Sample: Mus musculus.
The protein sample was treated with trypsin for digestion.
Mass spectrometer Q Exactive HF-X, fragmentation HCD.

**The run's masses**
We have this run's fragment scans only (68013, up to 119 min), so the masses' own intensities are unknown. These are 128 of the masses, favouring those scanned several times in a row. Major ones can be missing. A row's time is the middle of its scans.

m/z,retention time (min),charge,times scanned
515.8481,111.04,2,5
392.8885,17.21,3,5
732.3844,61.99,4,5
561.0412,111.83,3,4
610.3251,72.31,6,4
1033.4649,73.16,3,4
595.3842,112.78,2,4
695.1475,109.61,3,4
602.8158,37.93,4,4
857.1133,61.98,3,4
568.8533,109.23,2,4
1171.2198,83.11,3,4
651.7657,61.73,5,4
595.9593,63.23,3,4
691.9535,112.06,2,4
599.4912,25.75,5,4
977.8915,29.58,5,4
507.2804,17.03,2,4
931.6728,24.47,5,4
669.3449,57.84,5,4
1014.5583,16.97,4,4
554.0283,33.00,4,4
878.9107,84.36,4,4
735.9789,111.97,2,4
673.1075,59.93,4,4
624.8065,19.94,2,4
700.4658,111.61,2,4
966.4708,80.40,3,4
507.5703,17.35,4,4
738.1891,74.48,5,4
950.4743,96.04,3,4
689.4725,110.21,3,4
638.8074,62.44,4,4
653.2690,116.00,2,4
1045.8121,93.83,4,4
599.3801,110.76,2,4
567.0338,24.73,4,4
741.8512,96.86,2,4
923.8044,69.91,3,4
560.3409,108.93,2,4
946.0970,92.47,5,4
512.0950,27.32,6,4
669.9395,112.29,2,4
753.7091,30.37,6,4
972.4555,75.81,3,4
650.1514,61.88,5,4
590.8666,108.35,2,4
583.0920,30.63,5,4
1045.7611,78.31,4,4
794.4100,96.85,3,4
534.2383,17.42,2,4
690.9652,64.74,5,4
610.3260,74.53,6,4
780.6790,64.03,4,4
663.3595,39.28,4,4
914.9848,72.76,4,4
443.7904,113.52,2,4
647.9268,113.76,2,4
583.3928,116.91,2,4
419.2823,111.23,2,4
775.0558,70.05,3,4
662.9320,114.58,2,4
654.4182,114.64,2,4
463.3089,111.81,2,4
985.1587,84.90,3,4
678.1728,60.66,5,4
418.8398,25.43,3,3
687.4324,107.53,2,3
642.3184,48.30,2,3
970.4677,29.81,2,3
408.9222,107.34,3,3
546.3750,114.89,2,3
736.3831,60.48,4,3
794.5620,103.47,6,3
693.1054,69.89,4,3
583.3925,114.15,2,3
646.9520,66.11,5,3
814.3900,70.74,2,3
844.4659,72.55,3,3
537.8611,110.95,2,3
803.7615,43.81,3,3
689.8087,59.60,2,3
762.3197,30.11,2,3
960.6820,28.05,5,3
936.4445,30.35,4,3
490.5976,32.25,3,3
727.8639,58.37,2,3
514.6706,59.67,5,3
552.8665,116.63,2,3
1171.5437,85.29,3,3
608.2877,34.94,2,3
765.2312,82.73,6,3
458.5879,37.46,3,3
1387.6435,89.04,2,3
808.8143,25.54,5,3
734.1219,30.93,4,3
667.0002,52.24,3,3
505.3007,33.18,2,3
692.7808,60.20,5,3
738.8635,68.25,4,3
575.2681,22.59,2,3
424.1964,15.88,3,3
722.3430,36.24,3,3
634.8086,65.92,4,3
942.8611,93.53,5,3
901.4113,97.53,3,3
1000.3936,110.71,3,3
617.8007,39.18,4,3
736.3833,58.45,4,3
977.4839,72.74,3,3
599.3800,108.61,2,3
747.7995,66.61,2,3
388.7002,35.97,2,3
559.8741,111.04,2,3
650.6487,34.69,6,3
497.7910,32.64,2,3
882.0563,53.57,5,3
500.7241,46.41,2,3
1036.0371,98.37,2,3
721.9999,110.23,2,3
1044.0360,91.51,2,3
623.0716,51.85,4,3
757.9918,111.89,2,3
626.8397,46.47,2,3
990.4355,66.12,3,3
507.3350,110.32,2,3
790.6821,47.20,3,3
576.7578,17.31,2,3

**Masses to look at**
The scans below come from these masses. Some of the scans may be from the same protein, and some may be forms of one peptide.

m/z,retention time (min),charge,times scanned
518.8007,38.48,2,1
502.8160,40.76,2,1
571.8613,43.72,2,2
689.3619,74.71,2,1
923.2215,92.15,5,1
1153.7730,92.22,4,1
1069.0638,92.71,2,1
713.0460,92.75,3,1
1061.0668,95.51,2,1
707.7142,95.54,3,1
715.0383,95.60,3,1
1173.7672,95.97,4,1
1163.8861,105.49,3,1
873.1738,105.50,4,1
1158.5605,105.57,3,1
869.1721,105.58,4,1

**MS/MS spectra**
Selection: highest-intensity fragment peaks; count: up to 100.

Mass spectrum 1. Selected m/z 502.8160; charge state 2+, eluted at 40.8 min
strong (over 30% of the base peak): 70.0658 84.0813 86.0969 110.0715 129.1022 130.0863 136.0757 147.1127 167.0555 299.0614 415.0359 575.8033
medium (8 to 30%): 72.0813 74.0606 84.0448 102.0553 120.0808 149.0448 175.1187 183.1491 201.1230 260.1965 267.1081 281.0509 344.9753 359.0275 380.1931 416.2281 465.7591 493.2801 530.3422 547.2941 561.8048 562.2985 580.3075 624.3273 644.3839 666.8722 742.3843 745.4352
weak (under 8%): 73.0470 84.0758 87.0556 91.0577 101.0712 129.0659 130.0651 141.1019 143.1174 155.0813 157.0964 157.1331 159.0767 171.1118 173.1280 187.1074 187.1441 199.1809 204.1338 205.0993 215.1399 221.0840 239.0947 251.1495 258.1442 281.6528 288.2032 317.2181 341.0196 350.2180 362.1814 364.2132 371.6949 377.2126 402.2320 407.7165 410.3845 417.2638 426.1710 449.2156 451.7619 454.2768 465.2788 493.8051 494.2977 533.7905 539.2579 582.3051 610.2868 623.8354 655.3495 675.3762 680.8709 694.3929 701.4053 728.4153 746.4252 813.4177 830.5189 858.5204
Proposed sequence: RFLINTIK
Match confidence: 0.95
Competing matches: none close
Interpreted peaks:
* 147.1127 = y1
* 260.1965 = y2
* 417.2638 = b3
* 530.3422 = b4
* 644.3839 = b5
* 745.4352 = b6
* 858.5204 = b7
* 129.1022 = y1-H2O
* 130.0863 = y1-NH3
* 830.5189 = y7-H2O
* 728.4153 = b6-NH3
* 364.2132 = b6-H2O++
* 493.8051 = parent-H2O++
* 494.2977 = parent-NH3++
* 74.0606 = Imm-T
* 84.0813 = Imm-K-NH3
* 86.0969 = Imm-L/I
* 87.0556 = Imm-N
* 120.0808 = Imm-F
Likely co-fragmented peptide: HELLSLASSNHLGK/3 at m/z 502.61, with y2 204.1338, b2 267.1081, y3 317.2181, b3 380.1931, y4 454.2768, b4 493.2801, b5 580.3075, y6 655.3495, y7 742.3843, y8 813.4177

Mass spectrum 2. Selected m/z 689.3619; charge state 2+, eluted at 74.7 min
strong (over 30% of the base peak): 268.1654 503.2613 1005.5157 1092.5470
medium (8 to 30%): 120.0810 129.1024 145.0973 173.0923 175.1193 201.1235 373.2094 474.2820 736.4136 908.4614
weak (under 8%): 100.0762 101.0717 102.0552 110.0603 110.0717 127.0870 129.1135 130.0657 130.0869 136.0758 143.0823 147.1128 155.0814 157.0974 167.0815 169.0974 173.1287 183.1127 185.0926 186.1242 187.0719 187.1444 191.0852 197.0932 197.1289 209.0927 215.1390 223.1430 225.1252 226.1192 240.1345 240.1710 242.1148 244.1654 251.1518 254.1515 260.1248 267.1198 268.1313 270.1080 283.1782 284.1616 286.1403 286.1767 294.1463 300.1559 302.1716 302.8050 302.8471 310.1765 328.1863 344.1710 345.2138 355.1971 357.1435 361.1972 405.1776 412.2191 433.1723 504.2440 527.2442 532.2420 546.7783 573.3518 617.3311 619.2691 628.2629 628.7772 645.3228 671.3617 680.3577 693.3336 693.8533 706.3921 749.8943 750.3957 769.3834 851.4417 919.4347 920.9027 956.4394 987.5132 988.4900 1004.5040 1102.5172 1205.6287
Proposed sequence: ATLSPGDYVLWR
Match confidence: 0.99
Competing matches: none close
Interpreted peaks:
* 175.1193 = y1
* 361.1972 = y2
* 474.2820 = y3
* 573.3518 = y4
* 736.4136 = y5
* 851.4417 = y6
* 908.4614 = y7
* 1005.5157 = y8
* 503.2613 = y8++
* 1092.5470 = y9
* 546.7783 = y9++
* 1205.6287 = y10
* 173.0923 = b2
* 286.1767 = b3
* 373.2094 = b4
* 344.1710 = y2-NH3
* 987.5132 = y8-H2O
* 988.4900 = y8-NH3
* 155.0814 = b2-H2O
* 268.1654 = b3-H2O
* 355.1971 = b4-H2O
* 145.0973 = a2
* 345.2138 = a4
* 680.3577 = parent-H2O++
* 157.0974 = int SP-CO
* 167.0815 = int SP-H2O
* 173.1287 = int LS-CO
* 183.1127 = int LS-H2O
* 185.0926 = int SP
* 187.1444 = int TL-CO
* 197.1289 = int TL-H2O
* 201.1235 = int LS
* 215.1390 = int TL
* 242.1148 = int SPG
* 270.1080 = int PGD
* 284.1616 = int TLS-H2O
* 302.1716 = int TLS
* 357.1435 = int SPGD
* 433.1723 = int PGDY
* 532.2420 = int PGDYV
* 645.3228 = int PGDYVL
* 129.1135 = Imm-R
* 136.0758 = Imm-Y

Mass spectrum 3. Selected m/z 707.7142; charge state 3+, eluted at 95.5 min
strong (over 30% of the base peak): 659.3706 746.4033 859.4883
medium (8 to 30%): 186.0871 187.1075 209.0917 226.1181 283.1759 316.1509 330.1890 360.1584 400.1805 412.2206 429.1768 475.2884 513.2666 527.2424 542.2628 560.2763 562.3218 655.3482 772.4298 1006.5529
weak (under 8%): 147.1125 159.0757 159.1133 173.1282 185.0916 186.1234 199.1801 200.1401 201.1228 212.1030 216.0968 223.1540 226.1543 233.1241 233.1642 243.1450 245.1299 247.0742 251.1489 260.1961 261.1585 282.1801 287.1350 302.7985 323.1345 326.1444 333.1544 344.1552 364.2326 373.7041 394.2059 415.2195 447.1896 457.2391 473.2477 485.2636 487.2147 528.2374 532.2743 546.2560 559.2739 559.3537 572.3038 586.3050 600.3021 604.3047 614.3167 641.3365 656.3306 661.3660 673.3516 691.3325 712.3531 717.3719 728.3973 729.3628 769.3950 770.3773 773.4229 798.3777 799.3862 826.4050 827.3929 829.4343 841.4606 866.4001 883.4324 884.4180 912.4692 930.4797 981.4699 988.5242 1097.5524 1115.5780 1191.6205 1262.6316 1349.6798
Proposed sequence: VSLDMLLGTGQFLSPSSQIK
Match confidence: 0.99
Competing matches: none close
Interpreted peaks:
* 147.1125 = y1
* 260.1961 = y2
* 475.2884 = y4
* 562.3218 = y5
* 659.3706 = y6
* 330.1890 = y6++
* 746.4033 = y7
* 373.7041 = y7++
* 859.4883 = y8
* 1006.5529 = y9
* 1191.6205 = y11
* 1349.6798 = y13
* 187.1075 = b2
* 415.2195 = b4
* 546.2560 = b5
* 772.4298 = b7
* 829.4343 = b8
* 930.4797 = b9
* 1115.5780 = b11
* 1262.6316 = b12
* 728.3973 = y7-H2O
* 282.1801 = b3-H2O
* 641.3365 = b6-H2O
* 912.4692 = b9-H2O
* 1097.5524 = b11-H2O
* 159.1133 = a2
* 159.0757 = int GT
* 173.1282 = int SL-CO
* 185.0916 = int SP
* 186.0871 = int GQ
* 201.1228 = int SL
* 216.0968 = int SQ
* 233.1642 = int FL-CO
* 245.1299 = int ML
* 247.0742 = int DM
* 261.1585 = int FL
* 287.1350 = int TGQ
* 316.1509 = int SLD
* 333.1544 = int GQF
* 344.1552 = int GTGQ
* 360.1584 = int LDM
* 400.1805 = int PSSQ
* 447.1896 = int SLDM
* 513.2666 = int PSSQI

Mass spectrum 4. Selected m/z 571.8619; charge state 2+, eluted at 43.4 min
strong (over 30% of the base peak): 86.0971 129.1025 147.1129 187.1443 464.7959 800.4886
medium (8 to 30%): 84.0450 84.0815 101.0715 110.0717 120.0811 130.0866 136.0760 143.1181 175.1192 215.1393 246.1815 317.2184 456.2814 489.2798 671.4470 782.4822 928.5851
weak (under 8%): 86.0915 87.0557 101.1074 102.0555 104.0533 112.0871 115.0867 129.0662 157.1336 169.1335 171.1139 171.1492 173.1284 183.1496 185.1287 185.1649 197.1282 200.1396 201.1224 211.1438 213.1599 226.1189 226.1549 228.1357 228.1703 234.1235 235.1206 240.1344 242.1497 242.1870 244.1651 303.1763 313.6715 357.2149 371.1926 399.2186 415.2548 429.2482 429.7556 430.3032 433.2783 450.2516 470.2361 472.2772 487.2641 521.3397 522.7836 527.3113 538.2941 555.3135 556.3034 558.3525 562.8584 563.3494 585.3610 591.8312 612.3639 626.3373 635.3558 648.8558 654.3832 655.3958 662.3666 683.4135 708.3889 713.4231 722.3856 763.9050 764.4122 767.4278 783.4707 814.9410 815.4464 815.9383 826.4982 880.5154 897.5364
Proposed sequence: TLKELQLAVK
Match confidence: 0.99
Competing matches: none close
Interpreted peaks:
* 147.1129 = y1
* 246.1815 = y2
* 317.2184 = y3
* 430.3032 = y4
* 671.4470 = y6
* 800.4886 = y7
* 928.5851 = y8
* 464.7959 = y8++
* 521.3397 = y9++
* 215.1393 = b2
* 472.2772 = b4
* 585.3610 = b5
* 713.4231 = b6
* 357.2149 = b6++
* 826.4982 = b7
* 897.5364 = b8
* 129.1025 = y1-H2O
* 130.0866 = y1-NH3
* 228.1703 = y2-H2O
* 782.4822 = y7-H2O
* 456.2814 = y8-NH3++
* 197.1282 = b2-H2O
* 880.5154 = b8-NH3
* 187.1443 = a2
* 562.8584 = parent-H2O++
* 563.3494 = parent-NH3++
* 143.1181 = int AV-CO
* 157.1336 = int LA-CO
* 171.1139 = int AV
* 185.1287 = int LA
* 242.1497 = int LQ
* 242.1870 = int LK
* 371.1926 = int ELQ
* 84.0450 = Imm-E-H2O
* 84.0815 = Imm-K-NH3
* 86.0971 = Imm-L/I
* 101.0715 = Imm-Q
* 101.1074 = Imm-K
* 102.0555 = Imm-E

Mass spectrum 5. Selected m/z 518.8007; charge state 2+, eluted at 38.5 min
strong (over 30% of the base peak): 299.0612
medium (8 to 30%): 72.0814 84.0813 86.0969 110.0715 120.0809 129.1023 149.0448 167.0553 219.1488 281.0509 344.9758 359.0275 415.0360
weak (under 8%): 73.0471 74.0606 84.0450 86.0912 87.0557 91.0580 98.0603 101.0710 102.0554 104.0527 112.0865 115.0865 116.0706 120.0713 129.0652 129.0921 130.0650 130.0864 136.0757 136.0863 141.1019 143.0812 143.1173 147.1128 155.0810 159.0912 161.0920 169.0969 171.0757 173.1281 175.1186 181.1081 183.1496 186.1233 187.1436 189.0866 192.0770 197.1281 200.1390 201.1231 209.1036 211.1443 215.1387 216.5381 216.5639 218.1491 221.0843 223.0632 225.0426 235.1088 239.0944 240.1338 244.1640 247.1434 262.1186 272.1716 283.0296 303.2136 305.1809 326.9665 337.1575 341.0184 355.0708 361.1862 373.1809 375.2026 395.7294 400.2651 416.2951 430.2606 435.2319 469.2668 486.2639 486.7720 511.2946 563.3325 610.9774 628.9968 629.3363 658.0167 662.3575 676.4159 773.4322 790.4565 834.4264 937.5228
Proposed sequence: VFNLYPRK
Match confidence: 0.99
Competing matches: none close
Interpreted peaks:
* 147.1128 = y1
* 303.2136 = y2
* 400.2651 = y3
* 563.3325 = y4
* 676.4159 = y5
* 790.4565 = y6
* 395.7294 = y6++
* 937.5228 = y7
* 469.2668 = y7++
* 247.1434 = b2
* 361.1862 = b3
* 129.1023 = y1-H2O
* 130.0864 = y1-NH3
* 773.4322 = y6-NH3
* 219.1488 = a2
* 375.2026 = int FNL
* 72.0814 = Imm-V
* 84.0813 = Imm-K-NH3
* 86.0969 = Imm-L/I
* 87.0557 = Imm-N
* 112.0865 = Imm-R-NH3
* 120.0809 = Imm-F
* 136.0757 = Imm-Y

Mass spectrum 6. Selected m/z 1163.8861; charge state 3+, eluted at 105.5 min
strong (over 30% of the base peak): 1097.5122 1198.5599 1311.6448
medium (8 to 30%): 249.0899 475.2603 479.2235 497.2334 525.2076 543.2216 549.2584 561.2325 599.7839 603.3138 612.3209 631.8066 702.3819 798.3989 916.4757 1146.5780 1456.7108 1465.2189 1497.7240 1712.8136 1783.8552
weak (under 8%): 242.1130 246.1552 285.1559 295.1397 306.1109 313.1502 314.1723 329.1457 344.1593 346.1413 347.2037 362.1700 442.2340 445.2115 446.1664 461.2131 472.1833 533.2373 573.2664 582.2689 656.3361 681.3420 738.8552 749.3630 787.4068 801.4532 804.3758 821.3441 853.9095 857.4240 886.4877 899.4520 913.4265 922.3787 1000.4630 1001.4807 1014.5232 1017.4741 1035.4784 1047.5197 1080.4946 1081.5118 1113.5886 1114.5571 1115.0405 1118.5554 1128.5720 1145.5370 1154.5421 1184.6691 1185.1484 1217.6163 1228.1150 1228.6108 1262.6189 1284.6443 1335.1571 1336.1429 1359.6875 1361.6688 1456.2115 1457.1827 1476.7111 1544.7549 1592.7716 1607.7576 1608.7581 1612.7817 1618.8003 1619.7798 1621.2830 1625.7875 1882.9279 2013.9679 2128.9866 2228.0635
Proposed sequence: TM(ox)GPSAPYTLQVVDMVASQWLTPSDWHQTAR
Match confidence: 0.99
Competing matches: none close
Interpreted peaks:
* 246.1552 = y2
* 347.2037 = y3
* 475.2603 = y4
* 612.3209 = y5
* 798.3989 = y6
* 913.4265 = y7
* 1000.4630 = y8
* 1097.5122 = y9
* 549.2584 = y9++
* 1198.5599 = y10
* 599.7839 = y10++
* 1311.6448 = y11
* 656.3361 = y11++
* 1497.7240 = y12
* 749.3630 = y12++
* 1625.7875 = y13
* 1712.8136 = y14
* 1783.8552 = y15
* 1882.9279 = y16
* 2013.9679 = y17
* 2128.9866 = y18
* 2228.0635 = y19
* 1228.1150 = y21++
* 1284.6443 = y22++
* 1335.1571 = y23++
* 1465.2189 = y25++
* 1592.7716 = y28++
* 1621.2830 = y29++
* 249.0899 = b2
* 306.1109 = b3
* 561.2325 = b6
* 821.3441 = b8
* 1035.4784 = b10
* 1262.6189 = b12
* 1361.6688 = b13
* 1476.7111 = b14
* 1607.7576 = b15
* 1080.4946 = y9-NH3
* 1608.7581 = y13-NH3
* 804.3758 = y13-H2O++
* 1456.2115 = y25-H2O++
* 1456.7108 = y25-NH3++
* 1612.7817 = y29-NH3++
* 242.1130 = b3-CH4SO
* 472.1833 = b5-H2O
* 497.2334 = b6-CH4SO
* 543.2216 = b6-H2O
* 1017.4741 = b10-H2O
* 1145.5370 = b11-H2O
* 533.2373 = a6
* 313.1502 = int GPSA
* 314.1723 = int VVD
* 344.1593 = int PYT-H2O
* 346.1413 = int VDM
* 362.1700 = int PYT
* 445.2115 = int VVDM
* 603.3138 = int PYTLQ
* 702.3819 = int PYTLQV
* 1228.6108 = y21++ isotope

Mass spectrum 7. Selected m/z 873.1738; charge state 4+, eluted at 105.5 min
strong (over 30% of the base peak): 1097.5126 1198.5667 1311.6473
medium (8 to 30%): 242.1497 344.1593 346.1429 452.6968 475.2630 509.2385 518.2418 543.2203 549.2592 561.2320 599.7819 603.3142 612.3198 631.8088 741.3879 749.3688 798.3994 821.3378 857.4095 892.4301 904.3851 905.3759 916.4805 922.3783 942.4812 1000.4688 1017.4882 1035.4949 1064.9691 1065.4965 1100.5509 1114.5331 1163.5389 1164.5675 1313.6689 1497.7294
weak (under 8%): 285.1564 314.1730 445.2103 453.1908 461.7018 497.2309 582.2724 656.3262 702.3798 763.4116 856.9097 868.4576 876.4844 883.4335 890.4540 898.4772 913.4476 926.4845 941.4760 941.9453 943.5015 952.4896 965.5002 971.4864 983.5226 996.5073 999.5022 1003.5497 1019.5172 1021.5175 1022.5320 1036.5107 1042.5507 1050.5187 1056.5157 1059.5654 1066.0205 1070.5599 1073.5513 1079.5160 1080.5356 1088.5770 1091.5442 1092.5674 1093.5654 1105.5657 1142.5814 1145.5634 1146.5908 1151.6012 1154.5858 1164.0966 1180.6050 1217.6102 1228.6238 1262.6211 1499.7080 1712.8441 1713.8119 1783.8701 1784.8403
Same neutral mass as scan 6, at another charge and at about the same time. Shared peaks include scan 6's y10, y10++, y11, y11++, y12, y12++, y14 and y15.
Proposed sequence: TM(ox)GPSAPYTLQVVDMVASQWLTPSDWHQTAR
Match confidence: 0.99
Competing matches: none close
Interpreted peaks:
* 475.2630 = y4
* 612.3198 = y5
* 798.3994 = y6
* 1000.4688 = y8
* 1097.5126 = y9
* 549.2592 = y9++
* 1198.5667 = y10
* 599.7819 = y10++
* 1311.6473 = y11
* 656.3262 = y11++
* 1497.7294 = y12
* 749.3688 = y12++
* 1712.8441 = y14
* 856.9097 = y14++
* 1783.8701 = y15
* 892.4301 = y15++
* 941.9453 = y16++
* 1114.5331 = y19++
* 890.4540 = y23+++
* 561.2320 = b6
* 821.3378 = b8
* 1035.4949 = b10
* 1163.5389 = b11
* 1262.6211 = b12
* 1079.5160 = y9-H2O
* 883.4335 = y15-H2O++
* 543.2203 = b6-H2O
* 904.3851 = b9-H2O
* 971.4864 = b10-CH4SO
* 1017.4882 = b10-H2O
* 1499.7080 = b27-NH3++
* 242.1497 = int LQ
* 314.1730 = int VVD
* 346.1429 = int VDM
* 445.2103 = int VVDM
* 603.3142 = int PYTLQ
* 702.3798 = int PYTLQV
* 857.4095 = y14++ isotope

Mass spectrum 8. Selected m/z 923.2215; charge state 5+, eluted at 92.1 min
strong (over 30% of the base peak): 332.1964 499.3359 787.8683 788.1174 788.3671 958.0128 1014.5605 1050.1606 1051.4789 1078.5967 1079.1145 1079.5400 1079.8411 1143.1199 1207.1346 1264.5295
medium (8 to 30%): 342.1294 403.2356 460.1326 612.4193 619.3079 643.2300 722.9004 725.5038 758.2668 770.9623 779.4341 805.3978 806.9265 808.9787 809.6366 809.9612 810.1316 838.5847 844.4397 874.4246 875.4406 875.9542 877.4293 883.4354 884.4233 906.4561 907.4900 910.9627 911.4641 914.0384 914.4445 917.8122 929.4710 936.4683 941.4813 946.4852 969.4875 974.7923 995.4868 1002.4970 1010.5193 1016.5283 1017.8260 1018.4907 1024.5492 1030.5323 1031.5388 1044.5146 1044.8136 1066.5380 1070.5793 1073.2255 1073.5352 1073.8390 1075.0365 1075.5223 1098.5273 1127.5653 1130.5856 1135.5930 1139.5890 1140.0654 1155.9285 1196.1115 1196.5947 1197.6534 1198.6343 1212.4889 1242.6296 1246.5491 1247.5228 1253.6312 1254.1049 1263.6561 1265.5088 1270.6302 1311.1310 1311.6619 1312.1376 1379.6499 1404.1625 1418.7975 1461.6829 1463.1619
Proposed sequence: AFLATDWNDDDLSPEDWDDLEEQAAHYHDDDELILPVKR
Match confidence: 0.99
Competing matches: none close
Interpreted peaks:
* 499.3359 = y4
* 612.4193 = y5
* 725.5038 = y6
* 838.5847 = y7
* 806.9265 = y13++
* 875.4406 = y14++
* 910.9627 = y15++
* 946.4852 = y16++
* 1010.5193 = y17++
* 1075.0365 = y18++
* 1196.1115 = y20++
* 1253.6312 = y21++
* 1311.1310 = y22++
* 874.4246 = y22+++
* 1404.1625 = y23++
* 1461.6829 = y24++
* 974.7923 = y24+++
* 1050.1606 = y26+++
* 332.1964 = b3
* 403.2356 = b4
* 619.3079 = b6
* 805.3978 = b7
* 1264.5295 = b11
* 1066.5380 = y18-NH3++
* 342.1294 = int PED
* 460.1326 = int NDDD
* 758.2668 = int PEDWDD
* 911.4641 = y15++ isotope

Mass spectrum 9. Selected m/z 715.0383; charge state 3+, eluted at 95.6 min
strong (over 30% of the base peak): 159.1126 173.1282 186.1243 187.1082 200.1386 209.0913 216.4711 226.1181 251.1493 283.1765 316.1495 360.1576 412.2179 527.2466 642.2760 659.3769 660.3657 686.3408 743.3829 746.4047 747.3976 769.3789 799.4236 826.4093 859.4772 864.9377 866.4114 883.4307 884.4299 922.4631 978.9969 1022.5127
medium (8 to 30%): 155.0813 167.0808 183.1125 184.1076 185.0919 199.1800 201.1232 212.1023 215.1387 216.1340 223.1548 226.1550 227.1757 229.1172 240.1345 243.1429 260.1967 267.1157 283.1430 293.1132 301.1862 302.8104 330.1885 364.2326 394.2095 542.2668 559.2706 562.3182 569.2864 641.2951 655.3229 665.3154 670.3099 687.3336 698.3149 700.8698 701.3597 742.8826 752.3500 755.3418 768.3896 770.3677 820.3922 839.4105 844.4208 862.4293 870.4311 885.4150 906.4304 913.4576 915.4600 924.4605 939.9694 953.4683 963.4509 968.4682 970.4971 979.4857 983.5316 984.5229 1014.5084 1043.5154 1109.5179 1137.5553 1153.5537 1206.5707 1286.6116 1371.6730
Proposed sequence: none found

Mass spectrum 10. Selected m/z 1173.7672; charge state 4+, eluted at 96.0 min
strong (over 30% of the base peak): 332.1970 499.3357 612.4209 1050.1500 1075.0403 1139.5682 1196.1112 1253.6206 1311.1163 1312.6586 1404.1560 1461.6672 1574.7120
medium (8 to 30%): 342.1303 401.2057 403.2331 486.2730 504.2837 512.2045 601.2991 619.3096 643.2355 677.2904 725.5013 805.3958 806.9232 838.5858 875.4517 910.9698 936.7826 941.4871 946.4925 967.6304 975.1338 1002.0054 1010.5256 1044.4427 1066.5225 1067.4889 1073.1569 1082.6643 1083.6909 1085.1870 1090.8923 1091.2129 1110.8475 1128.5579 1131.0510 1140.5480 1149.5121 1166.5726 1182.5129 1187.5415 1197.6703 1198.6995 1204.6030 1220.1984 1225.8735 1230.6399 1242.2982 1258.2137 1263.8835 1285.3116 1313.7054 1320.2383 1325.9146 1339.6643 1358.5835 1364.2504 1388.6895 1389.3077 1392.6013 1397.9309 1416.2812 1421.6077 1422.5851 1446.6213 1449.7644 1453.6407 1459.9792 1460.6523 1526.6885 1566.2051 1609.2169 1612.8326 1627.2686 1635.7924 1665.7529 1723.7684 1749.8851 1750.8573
Compared with scan 8, the neutral mass is about 79.97 Da heavier. Recurring here: that scan's y17++, y18++, y20++, y21++, y22++, y23++, y24++ and y26+++.
Proposed sequence: AFLATDWNDDDLS(ph)PEDWDDLEEQAAHYHDDDELILPVKR
Match confidence: 0.85
Competing matches: none close
Interpreted peaks:
* 499.3357 = y4
* 612.4209 = y5
* 725.5013 = y6
* 838.5858 = y7
* 967.6304 = y8
* 1082.6643 = y9
* 1197.6703 = y10
* 1449.7644 = y12
* 1612.8326 = y13
* 806.9232 = y13++
* 1749.8851 = y14
* 875.4517 = y14++
* 910.9698 = y15++
* 946.4925 = y16++
* 1010.5256 = y17++
* 1075.0403 = y18++
* 1139.5682 = y19++
* 1196.1112 = y20++
* 1253.6206 = y21++
* 1311.1163 = y22++
* 1404.1560 = y23++
* 1461.6672 = y24++
* 1574.7120 = y26++
* 1050.1500 = y26+++
* 1220.1984 = y30+++
* 1358.5835 = y33+++
* 332.1970 = b3
* 403.2331 = b4
* 504.2837 = b5
* 619.3096 = b6
* 805.3958 = b7
* 1002.0054 = y17-NH3++
* 1066.5225 = y18-NH3++
* 1131.0510 = y19-NH3++
* 1566.2051 = y26-NH3++
* 1609.2169 = y27-H3PO4++
* 1665.7529 = y28-H3PO4++
* 486.2730 = b5-H2O
* 601.2991 = b6-H2O
* 1446.6213 = b13-H3PO4
* 342.1303 = int PED
* 401.2057 = int LATD
* 643.2355 = int PEDWD

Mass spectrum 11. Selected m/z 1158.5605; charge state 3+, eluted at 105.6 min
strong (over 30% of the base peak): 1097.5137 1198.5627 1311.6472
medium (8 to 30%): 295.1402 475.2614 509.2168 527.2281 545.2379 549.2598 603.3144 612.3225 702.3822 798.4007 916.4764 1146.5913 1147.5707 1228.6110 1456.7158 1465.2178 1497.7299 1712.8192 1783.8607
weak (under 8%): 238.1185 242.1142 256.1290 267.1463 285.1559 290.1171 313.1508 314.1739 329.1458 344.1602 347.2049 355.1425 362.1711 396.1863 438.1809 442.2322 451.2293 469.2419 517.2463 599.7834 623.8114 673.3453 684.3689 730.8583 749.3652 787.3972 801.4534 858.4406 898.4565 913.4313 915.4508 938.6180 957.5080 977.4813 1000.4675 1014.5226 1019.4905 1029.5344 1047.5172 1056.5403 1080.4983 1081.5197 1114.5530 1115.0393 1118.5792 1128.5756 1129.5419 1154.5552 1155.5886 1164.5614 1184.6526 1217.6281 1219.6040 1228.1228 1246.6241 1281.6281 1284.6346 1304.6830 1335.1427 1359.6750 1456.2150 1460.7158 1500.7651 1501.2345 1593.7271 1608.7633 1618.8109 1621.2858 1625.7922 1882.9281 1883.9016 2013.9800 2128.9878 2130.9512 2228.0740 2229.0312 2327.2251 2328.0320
Relative to scan 6, this peptide measures about 15.98 Da lighter. Recurring here: that scan's y16, y17, y18, y19, y22++, y23++, y25++ and y29++. Shifted by that mass: that scan's b10 to 1019.4905, b12 to 1246.6241, b14 to 1460.7158.
Proposed sequence: TMGPSAPYTLQVVDMVASQWLTPSDWHQTAR
Match confidence: 0.99
Competing matches: none close
Interpreted peaks:
* 347.2049 = y3
* 475.2614 = y4
* 612.3225 = y5
* 798.4007 = y6
* 913.4313 = y7
* 1000.4675 = y8
* 1097.5137 = y9
* 549.2598 = y9++
* 1198.5627 = y10
* 599.7834 = y10++
* 1311.6472 = y11
* 1497.7299 = y12
* 749.3652 = y12++
* 1625.7922 = y13
* 1712.8192 = y14
* 1783.8607 = y15
* 1882.9281 = y16
* 2013.9800 = y17
* 2128.9878 = y18
* 2228.0740 = y19
* 1284.6346 = y22++
* 1335.1427 = y23++
* 1465.2178 = y25++
* 1500.7651 = y26++
* 1621.2858 = y29++
* 290.1171 = b3
* 545.2379 = b6
* 1019.4905 = b10
* 1246.6241 = b12
* 1460.7158 = b14
* 1080.4983 = y9-NH3
* 1608.7633 = y13-NH3
* 1219.6040 = y21-NH3++
* 1456.2150 = y25-H2O++
* 1456.7158 = y25-NH3++
* 527.2281 = b6-H2O
* 1129.5419 = b11-H2O
* 1228.6110 = b12-H2O
* 517.2463 = a6
* 238.1185 = int PSA-H2O
* 242.1142 = int GPS
* 256.1290 = int PSA
* 313.1508 = int GPSA
* 314.1739 = int VVD
* 344.1602 = int PYT-H2O
* 362.1711 = int PYT
* 442.2322 = int QVVD
* 603.3144 = int PYTLQ
* 702.3822 = int PYTLQV

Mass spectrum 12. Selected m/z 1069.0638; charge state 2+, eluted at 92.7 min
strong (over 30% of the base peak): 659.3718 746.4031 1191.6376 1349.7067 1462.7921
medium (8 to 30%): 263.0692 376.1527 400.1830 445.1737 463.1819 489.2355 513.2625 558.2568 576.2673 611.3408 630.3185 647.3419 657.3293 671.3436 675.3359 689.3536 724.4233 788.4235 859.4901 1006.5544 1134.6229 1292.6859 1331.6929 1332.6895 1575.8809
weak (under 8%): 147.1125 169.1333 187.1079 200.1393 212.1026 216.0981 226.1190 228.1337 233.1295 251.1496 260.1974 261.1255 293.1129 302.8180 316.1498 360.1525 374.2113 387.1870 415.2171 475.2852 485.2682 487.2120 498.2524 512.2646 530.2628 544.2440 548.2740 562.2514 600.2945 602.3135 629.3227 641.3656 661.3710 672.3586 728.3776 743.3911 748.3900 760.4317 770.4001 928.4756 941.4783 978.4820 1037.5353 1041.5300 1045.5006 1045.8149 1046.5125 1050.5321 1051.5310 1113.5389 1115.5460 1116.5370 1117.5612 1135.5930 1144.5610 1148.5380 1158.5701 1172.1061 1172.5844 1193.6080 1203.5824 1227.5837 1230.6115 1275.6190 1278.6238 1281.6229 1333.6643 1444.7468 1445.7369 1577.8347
Relative to scan 3, this peptide measures about 15.99 Da heavier. The peaks in common include that scan's y2, y4, y6, y7, y8, y9, y11 and y13. Shifted by that mass: that scan's b5 to 562.2514, b7 to 788.4235, b12 to 1278.6238.
Proposed sequence: VSLDM(ox)LLGTGQFLSPSSQIK
Match confidence: 0.99
Competing matches: none close
Interpreted peaks:
* 147.1125 = y1
* 260.1974 = y2
* 475.2852 = y4
* 659.3718 = y6
* 746.4031 = y7
* 859.4901 = y8
* 1006.5544 = y9
* 1134.6229 = y10
* 1191.6376 = y11
* 1292.6859 = y12
* 1349.7067 = y13
* 1462.7921 = y14
* 1575.8809 = y15
* 187.1079 = b2
* 415.2171 = b4
* 562.2514 = b5
* 675.3359 = b6
* 788.4235 = b7
* 1278.6238 = b12
* 641.3656 = y6-H2O
* 1331.6929 = y13-H2O
* 1332.6895 = y13-NH3
* 498.2524 = b5-CH4SO
* 544.2440 = b5-H2O
* 611.3408 = b6-CH4SO
* 657.3293 = b6-H2O
* 724.4233 = b7-CH4SO
* 928.4756 = b9-H2O
* 647.3419 = a6
* 760.4317 = a7
* 216.0981 = int SQ
* 261.1255 = int M(ox)L
* 263.0692 = int DM(ox)
* 316.1498 = int SLD
* 374.2113 = int M(ox)LL
* 376.1527 = int LDM(ox)
* 400.1830 = int PSSQ
* 489.2355 = int LDM(ox)L

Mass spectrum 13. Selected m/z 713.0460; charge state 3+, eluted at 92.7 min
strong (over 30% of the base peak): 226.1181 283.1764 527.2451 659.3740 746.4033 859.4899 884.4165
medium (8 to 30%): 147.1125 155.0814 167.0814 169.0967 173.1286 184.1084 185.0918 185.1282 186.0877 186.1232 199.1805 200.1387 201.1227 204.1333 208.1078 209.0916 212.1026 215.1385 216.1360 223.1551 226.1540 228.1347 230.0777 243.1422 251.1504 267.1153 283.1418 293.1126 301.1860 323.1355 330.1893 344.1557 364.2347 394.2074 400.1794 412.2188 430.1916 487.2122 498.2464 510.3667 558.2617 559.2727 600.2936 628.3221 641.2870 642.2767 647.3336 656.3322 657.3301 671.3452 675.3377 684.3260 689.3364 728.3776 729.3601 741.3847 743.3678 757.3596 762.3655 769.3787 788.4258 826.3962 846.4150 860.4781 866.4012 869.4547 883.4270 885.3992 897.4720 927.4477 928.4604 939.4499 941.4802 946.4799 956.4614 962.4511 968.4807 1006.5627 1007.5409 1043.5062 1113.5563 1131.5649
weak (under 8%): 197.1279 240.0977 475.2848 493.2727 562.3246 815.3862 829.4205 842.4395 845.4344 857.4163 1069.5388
The same neutral mass as scan 12, at another charge and at about the same time. Shared peaks include scan 12's b6, b7, y1, y4, y6, y7, y8 and y9.
Proposed sequence: VSLDM(ox)LLGTGQFLSPSSQIK
Match confidence: 0.99
Competing matches: none close
Interpreted peaks:
* 147.1125 = y1
* 475.2848 = y4
* 562.3246 = y5
* 659.3740 = y6
* 330.1893 = y6++
* 746.4033 = y7
* 859.4899 = y8
* 1006.5627 = y9
* 675.3377 = b6
* 788.4258 = b7
* 845.4344 = b8
* 946.4799 = b9
* 1131.5649 = b11
* 169.0967 = b2-H2O
* 657.3301 = b6-H2O
* 1113.5563 = b11-H2O
* 344.1557 = int GTGQ
* 400.1794 = int PSSQ

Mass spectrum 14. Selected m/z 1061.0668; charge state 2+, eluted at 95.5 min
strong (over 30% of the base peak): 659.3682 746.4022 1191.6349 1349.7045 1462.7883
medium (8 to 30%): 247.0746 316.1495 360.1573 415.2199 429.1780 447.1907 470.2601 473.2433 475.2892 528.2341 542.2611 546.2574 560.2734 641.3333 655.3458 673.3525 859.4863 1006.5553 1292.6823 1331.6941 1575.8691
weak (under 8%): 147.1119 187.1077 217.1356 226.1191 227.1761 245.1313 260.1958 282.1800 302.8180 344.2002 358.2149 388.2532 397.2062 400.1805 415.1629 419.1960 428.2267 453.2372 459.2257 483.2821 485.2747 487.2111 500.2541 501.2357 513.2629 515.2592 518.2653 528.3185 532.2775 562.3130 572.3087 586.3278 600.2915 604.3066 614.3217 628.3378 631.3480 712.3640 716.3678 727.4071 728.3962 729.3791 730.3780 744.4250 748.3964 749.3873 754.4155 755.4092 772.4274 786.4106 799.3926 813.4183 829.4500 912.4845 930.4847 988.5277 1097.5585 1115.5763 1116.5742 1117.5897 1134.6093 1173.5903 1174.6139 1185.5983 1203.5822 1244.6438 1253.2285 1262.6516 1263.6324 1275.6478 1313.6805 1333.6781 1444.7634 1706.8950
The same neutral mass as scan 3, in a different charge state and at about the same time. Recurring here: that scan's y4, y5, y6, y7, y8, y9, y11 and y13.
Proposed sequence: VSLDMLLGTGQFLSPSSQIK
Match confidence: 0.99
Competing matches: none close
Interpreted peaks:
* 147.1119 = y1
* 260.1958 = y2
* 388.2532 = y3
* 475.2892 = y4
* 562.3130 = y5
* 659.3682 = y6
* 746.4022 = y7
* 859.4863 = y8
* 1006.5553 = y9
* 1134.6093 = y10
* 1191.6349 = y11
* 1292.6823 = y12
* 1349.7045 = y13
* 1575.8691 = y15
* 1706.8950 = y16
* 187.1077 = b2
* 415.2199 = b4
* 546.2574 = b5
* 772.4274 = b7
* 829.4500 = b8
* 930.4847 = b9
* 1115.5763 = b11
* 1262.6516 = b12
* 728.3962 = y7-H2O
* 729.3791 = y7-NH3
* 988.5277 = y9-H2O
* 1117.5897 = y10-NH3
* 1174.6139 = y11-NH3
* 1275.6478 = y12-NH3
* 1331.6941 = y13-H2O
* 282.1800 = b3-H2O
* 397.2062 = b4-H2O
* 641.3333 = b6-H2O
* 754.4155 = b7-H2O
* 912.4845 = b9-H2O
* 1097.5585 = b11-H2O
* 1244.6438 = b12-H2O
* 1444.7634 = b14-H2O
* 518.2653 = a5
* 217.1356 = int ML-CO
* 227.1761 = int LL
* 245.1313 = int ML
* 247.0746 = int DM
* 316.1495 = int SLD
* 358.2149 = int MLL
* 360.1573 = int LDM
* 400.1805 = int PSSQ
* 447.1907 = int SLDM
* 473.2433 = int LDML
* 513.2629 = int PSSQI
* 1116.5742 = b11 isotope

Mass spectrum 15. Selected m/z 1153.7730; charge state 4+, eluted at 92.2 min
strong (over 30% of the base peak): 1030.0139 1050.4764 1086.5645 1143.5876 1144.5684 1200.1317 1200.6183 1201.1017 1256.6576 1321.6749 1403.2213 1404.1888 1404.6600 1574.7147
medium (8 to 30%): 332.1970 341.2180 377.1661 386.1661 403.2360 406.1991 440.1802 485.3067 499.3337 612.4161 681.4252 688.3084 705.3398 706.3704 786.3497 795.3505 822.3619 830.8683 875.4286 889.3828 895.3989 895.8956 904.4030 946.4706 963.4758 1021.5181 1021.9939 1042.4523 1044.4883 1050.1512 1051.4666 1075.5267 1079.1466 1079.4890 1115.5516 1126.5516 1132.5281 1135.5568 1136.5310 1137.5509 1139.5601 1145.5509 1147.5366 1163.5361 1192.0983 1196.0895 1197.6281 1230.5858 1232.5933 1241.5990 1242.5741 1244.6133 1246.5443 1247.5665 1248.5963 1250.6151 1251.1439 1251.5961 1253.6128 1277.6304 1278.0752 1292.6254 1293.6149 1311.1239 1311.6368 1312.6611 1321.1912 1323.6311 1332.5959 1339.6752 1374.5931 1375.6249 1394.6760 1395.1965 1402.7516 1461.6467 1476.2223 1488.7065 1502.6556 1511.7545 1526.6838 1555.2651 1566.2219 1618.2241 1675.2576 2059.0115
Same neutral mass as scan 8, at another charge and at about the same time. Shared peaks include scan 8's y4, y5, y16++, y20++, y21++, y22++, y23++ and y26+++.
Proposed sequence: AFLATDWNDDDLSPEDWDDLEEQAAHYHDDDELILPVKR
Match confidence: 0.90
Competing matches: none close
Interpreted peaks:
* 499.3337 = y4
* 612.4161 = y5
* 946.4706 = y16++
* 1139.5601 = y19++
* 1196.0895 = y20++
* 1253.6128 = y21++
* 1311.1239 = y22++
* 1404.1888 = y23++
* 1574.7147 = y26++
* 1050.1512 = y26+++
* 1618.2241 = y27++
* 1079.1466 = y27+++
* 332.1970 = b3
* 403.2360 = b4
* 1244.6133 = y21-H2O++
* 1566.2219 = y26-NH3++
* 1050.4764 = y26+++ isotope
* 1079.4890 = y27+++ isotope
* 1311.6368 = y22++ isotope

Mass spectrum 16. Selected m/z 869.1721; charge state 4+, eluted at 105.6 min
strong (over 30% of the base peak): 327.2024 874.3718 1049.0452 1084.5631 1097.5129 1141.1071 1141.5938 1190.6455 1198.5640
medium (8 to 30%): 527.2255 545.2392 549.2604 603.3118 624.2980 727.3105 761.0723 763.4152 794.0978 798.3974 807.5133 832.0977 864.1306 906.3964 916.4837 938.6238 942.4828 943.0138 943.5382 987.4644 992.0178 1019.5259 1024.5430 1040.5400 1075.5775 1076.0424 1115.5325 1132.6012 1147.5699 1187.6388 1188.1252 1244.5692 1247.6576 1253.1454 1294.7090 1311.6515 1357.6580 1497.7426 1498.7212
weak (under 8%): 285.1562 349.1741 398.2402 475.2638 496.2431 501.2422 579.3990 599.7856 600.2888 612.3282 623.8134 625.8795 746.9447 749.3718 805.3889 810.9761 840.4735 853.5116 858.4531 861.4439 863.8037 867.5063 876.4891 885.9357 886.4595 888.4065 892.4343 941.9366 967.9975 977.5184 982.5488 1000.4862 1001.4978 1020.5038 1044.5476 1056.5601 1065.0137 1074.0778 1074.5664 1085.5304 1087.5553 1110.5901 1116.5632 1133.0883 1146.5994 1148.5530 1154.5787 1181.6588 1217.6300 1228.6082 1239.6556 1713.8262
The same neutral mass as scan 11, at another charge and at about the same time. Recurring here: that scan's y6, y9, y9++, y10, y10++, y11, y12 and y12++.
Proposed sequence: TMGPSAPYTLQVVDMVASQWLTPSDWHQTAR
Match confidence: 0.90
Competing matches: none close
Interpreted peaks:
* 475.2638 = y4
* 612.3282 = y5
* 798.3974 = y6
* 1097.5129 = y9
* 549.2604 = y9++
* 1198.5640 = y10
* 599.7856 = y10++
* 1311.6515 = y11
* 1497.7426 = y12
* 749.3718 = y12++
* 892.4343 = y15++
* 1065.0137 = y18++
* 545.2392 = b6
* 906.3964 = b9
* 527.2255 = b6-H2O
* 888.4065 = b9-H2O
* 1228.6082 = b12-H2O
* 600.2888 = y10++ isotope

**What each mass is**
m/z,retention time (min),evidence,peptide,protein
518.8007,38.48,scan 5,VFNLYPRK,Dpysl2
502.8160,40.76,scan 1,RFLINTIK,Polr1d
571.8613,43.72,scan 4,TLKELQLAVK,BC005685 protein (Q99J11)
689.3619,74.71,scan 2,ATLSPGDYVLWR,BC005685 protein (Q99J11)
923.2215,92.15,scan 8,AFLATDWNDDDLSPEDWDDLEEQAAHYHDDDELILPVKR,BC005685 protein (Q99J11)
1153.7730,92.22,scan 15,AFLATDWNDDDLSPEDWDDLEEQAAHYHDDDELILPVKR,BC005685 protein (Q99J11)
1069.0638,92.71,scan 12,VSLDM(ox)LLGTGQFLSPSSQIK,BC005685 protein (Q99J11)
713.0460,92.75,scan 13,VSLDM(ox)LLGTGQFLSPSSQIK,BC005685 protein (Q99J11)
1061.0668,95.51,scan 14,VSLDMLLGTGQFLSPSSQIK,BC005685 protein (Q99J11)
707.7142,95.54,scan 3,VSLDMLLGTGQFLSPSSQIK,BC005685 protein (Q99J11)
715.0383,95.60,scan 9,unlabelled,-
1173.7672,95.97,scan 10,AFLATDWNDDDLS(ph)PEDWDDLEEQAAHYHDDDELILPVKR,BC005685 protein (Q99J11)
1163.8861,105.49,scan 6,TM(ox)GPSAPYTLQVVDMVASQWLTPSDWHQTAR,BC005685 protein (Q99J11)
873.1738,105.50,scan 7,TM(ox)GPSAPYTLQVVDMVASQWLTPSDWHQTAR,BC005685 protein (Q99J11)
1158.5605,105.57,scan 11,TMGPSAPYTLQVVDMVASQWLTPSDWHQTAR,BC005685 protein (Q99J11)
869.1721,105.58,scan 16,TMGPSAPYTLQVVDMVASQWLTPSDWHQTAR,BC005685 protein (Q99J11)

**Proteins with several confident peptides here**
- Scans 2, 3, 4, 6, 7, 8, 10, 11, 12, 13, 14, 15 and 16: 5 peptides of BC005685 protein (BC005685, Q99J11). These scans cover residues 7-45, 105-157 and 179-198 of its 404 residues.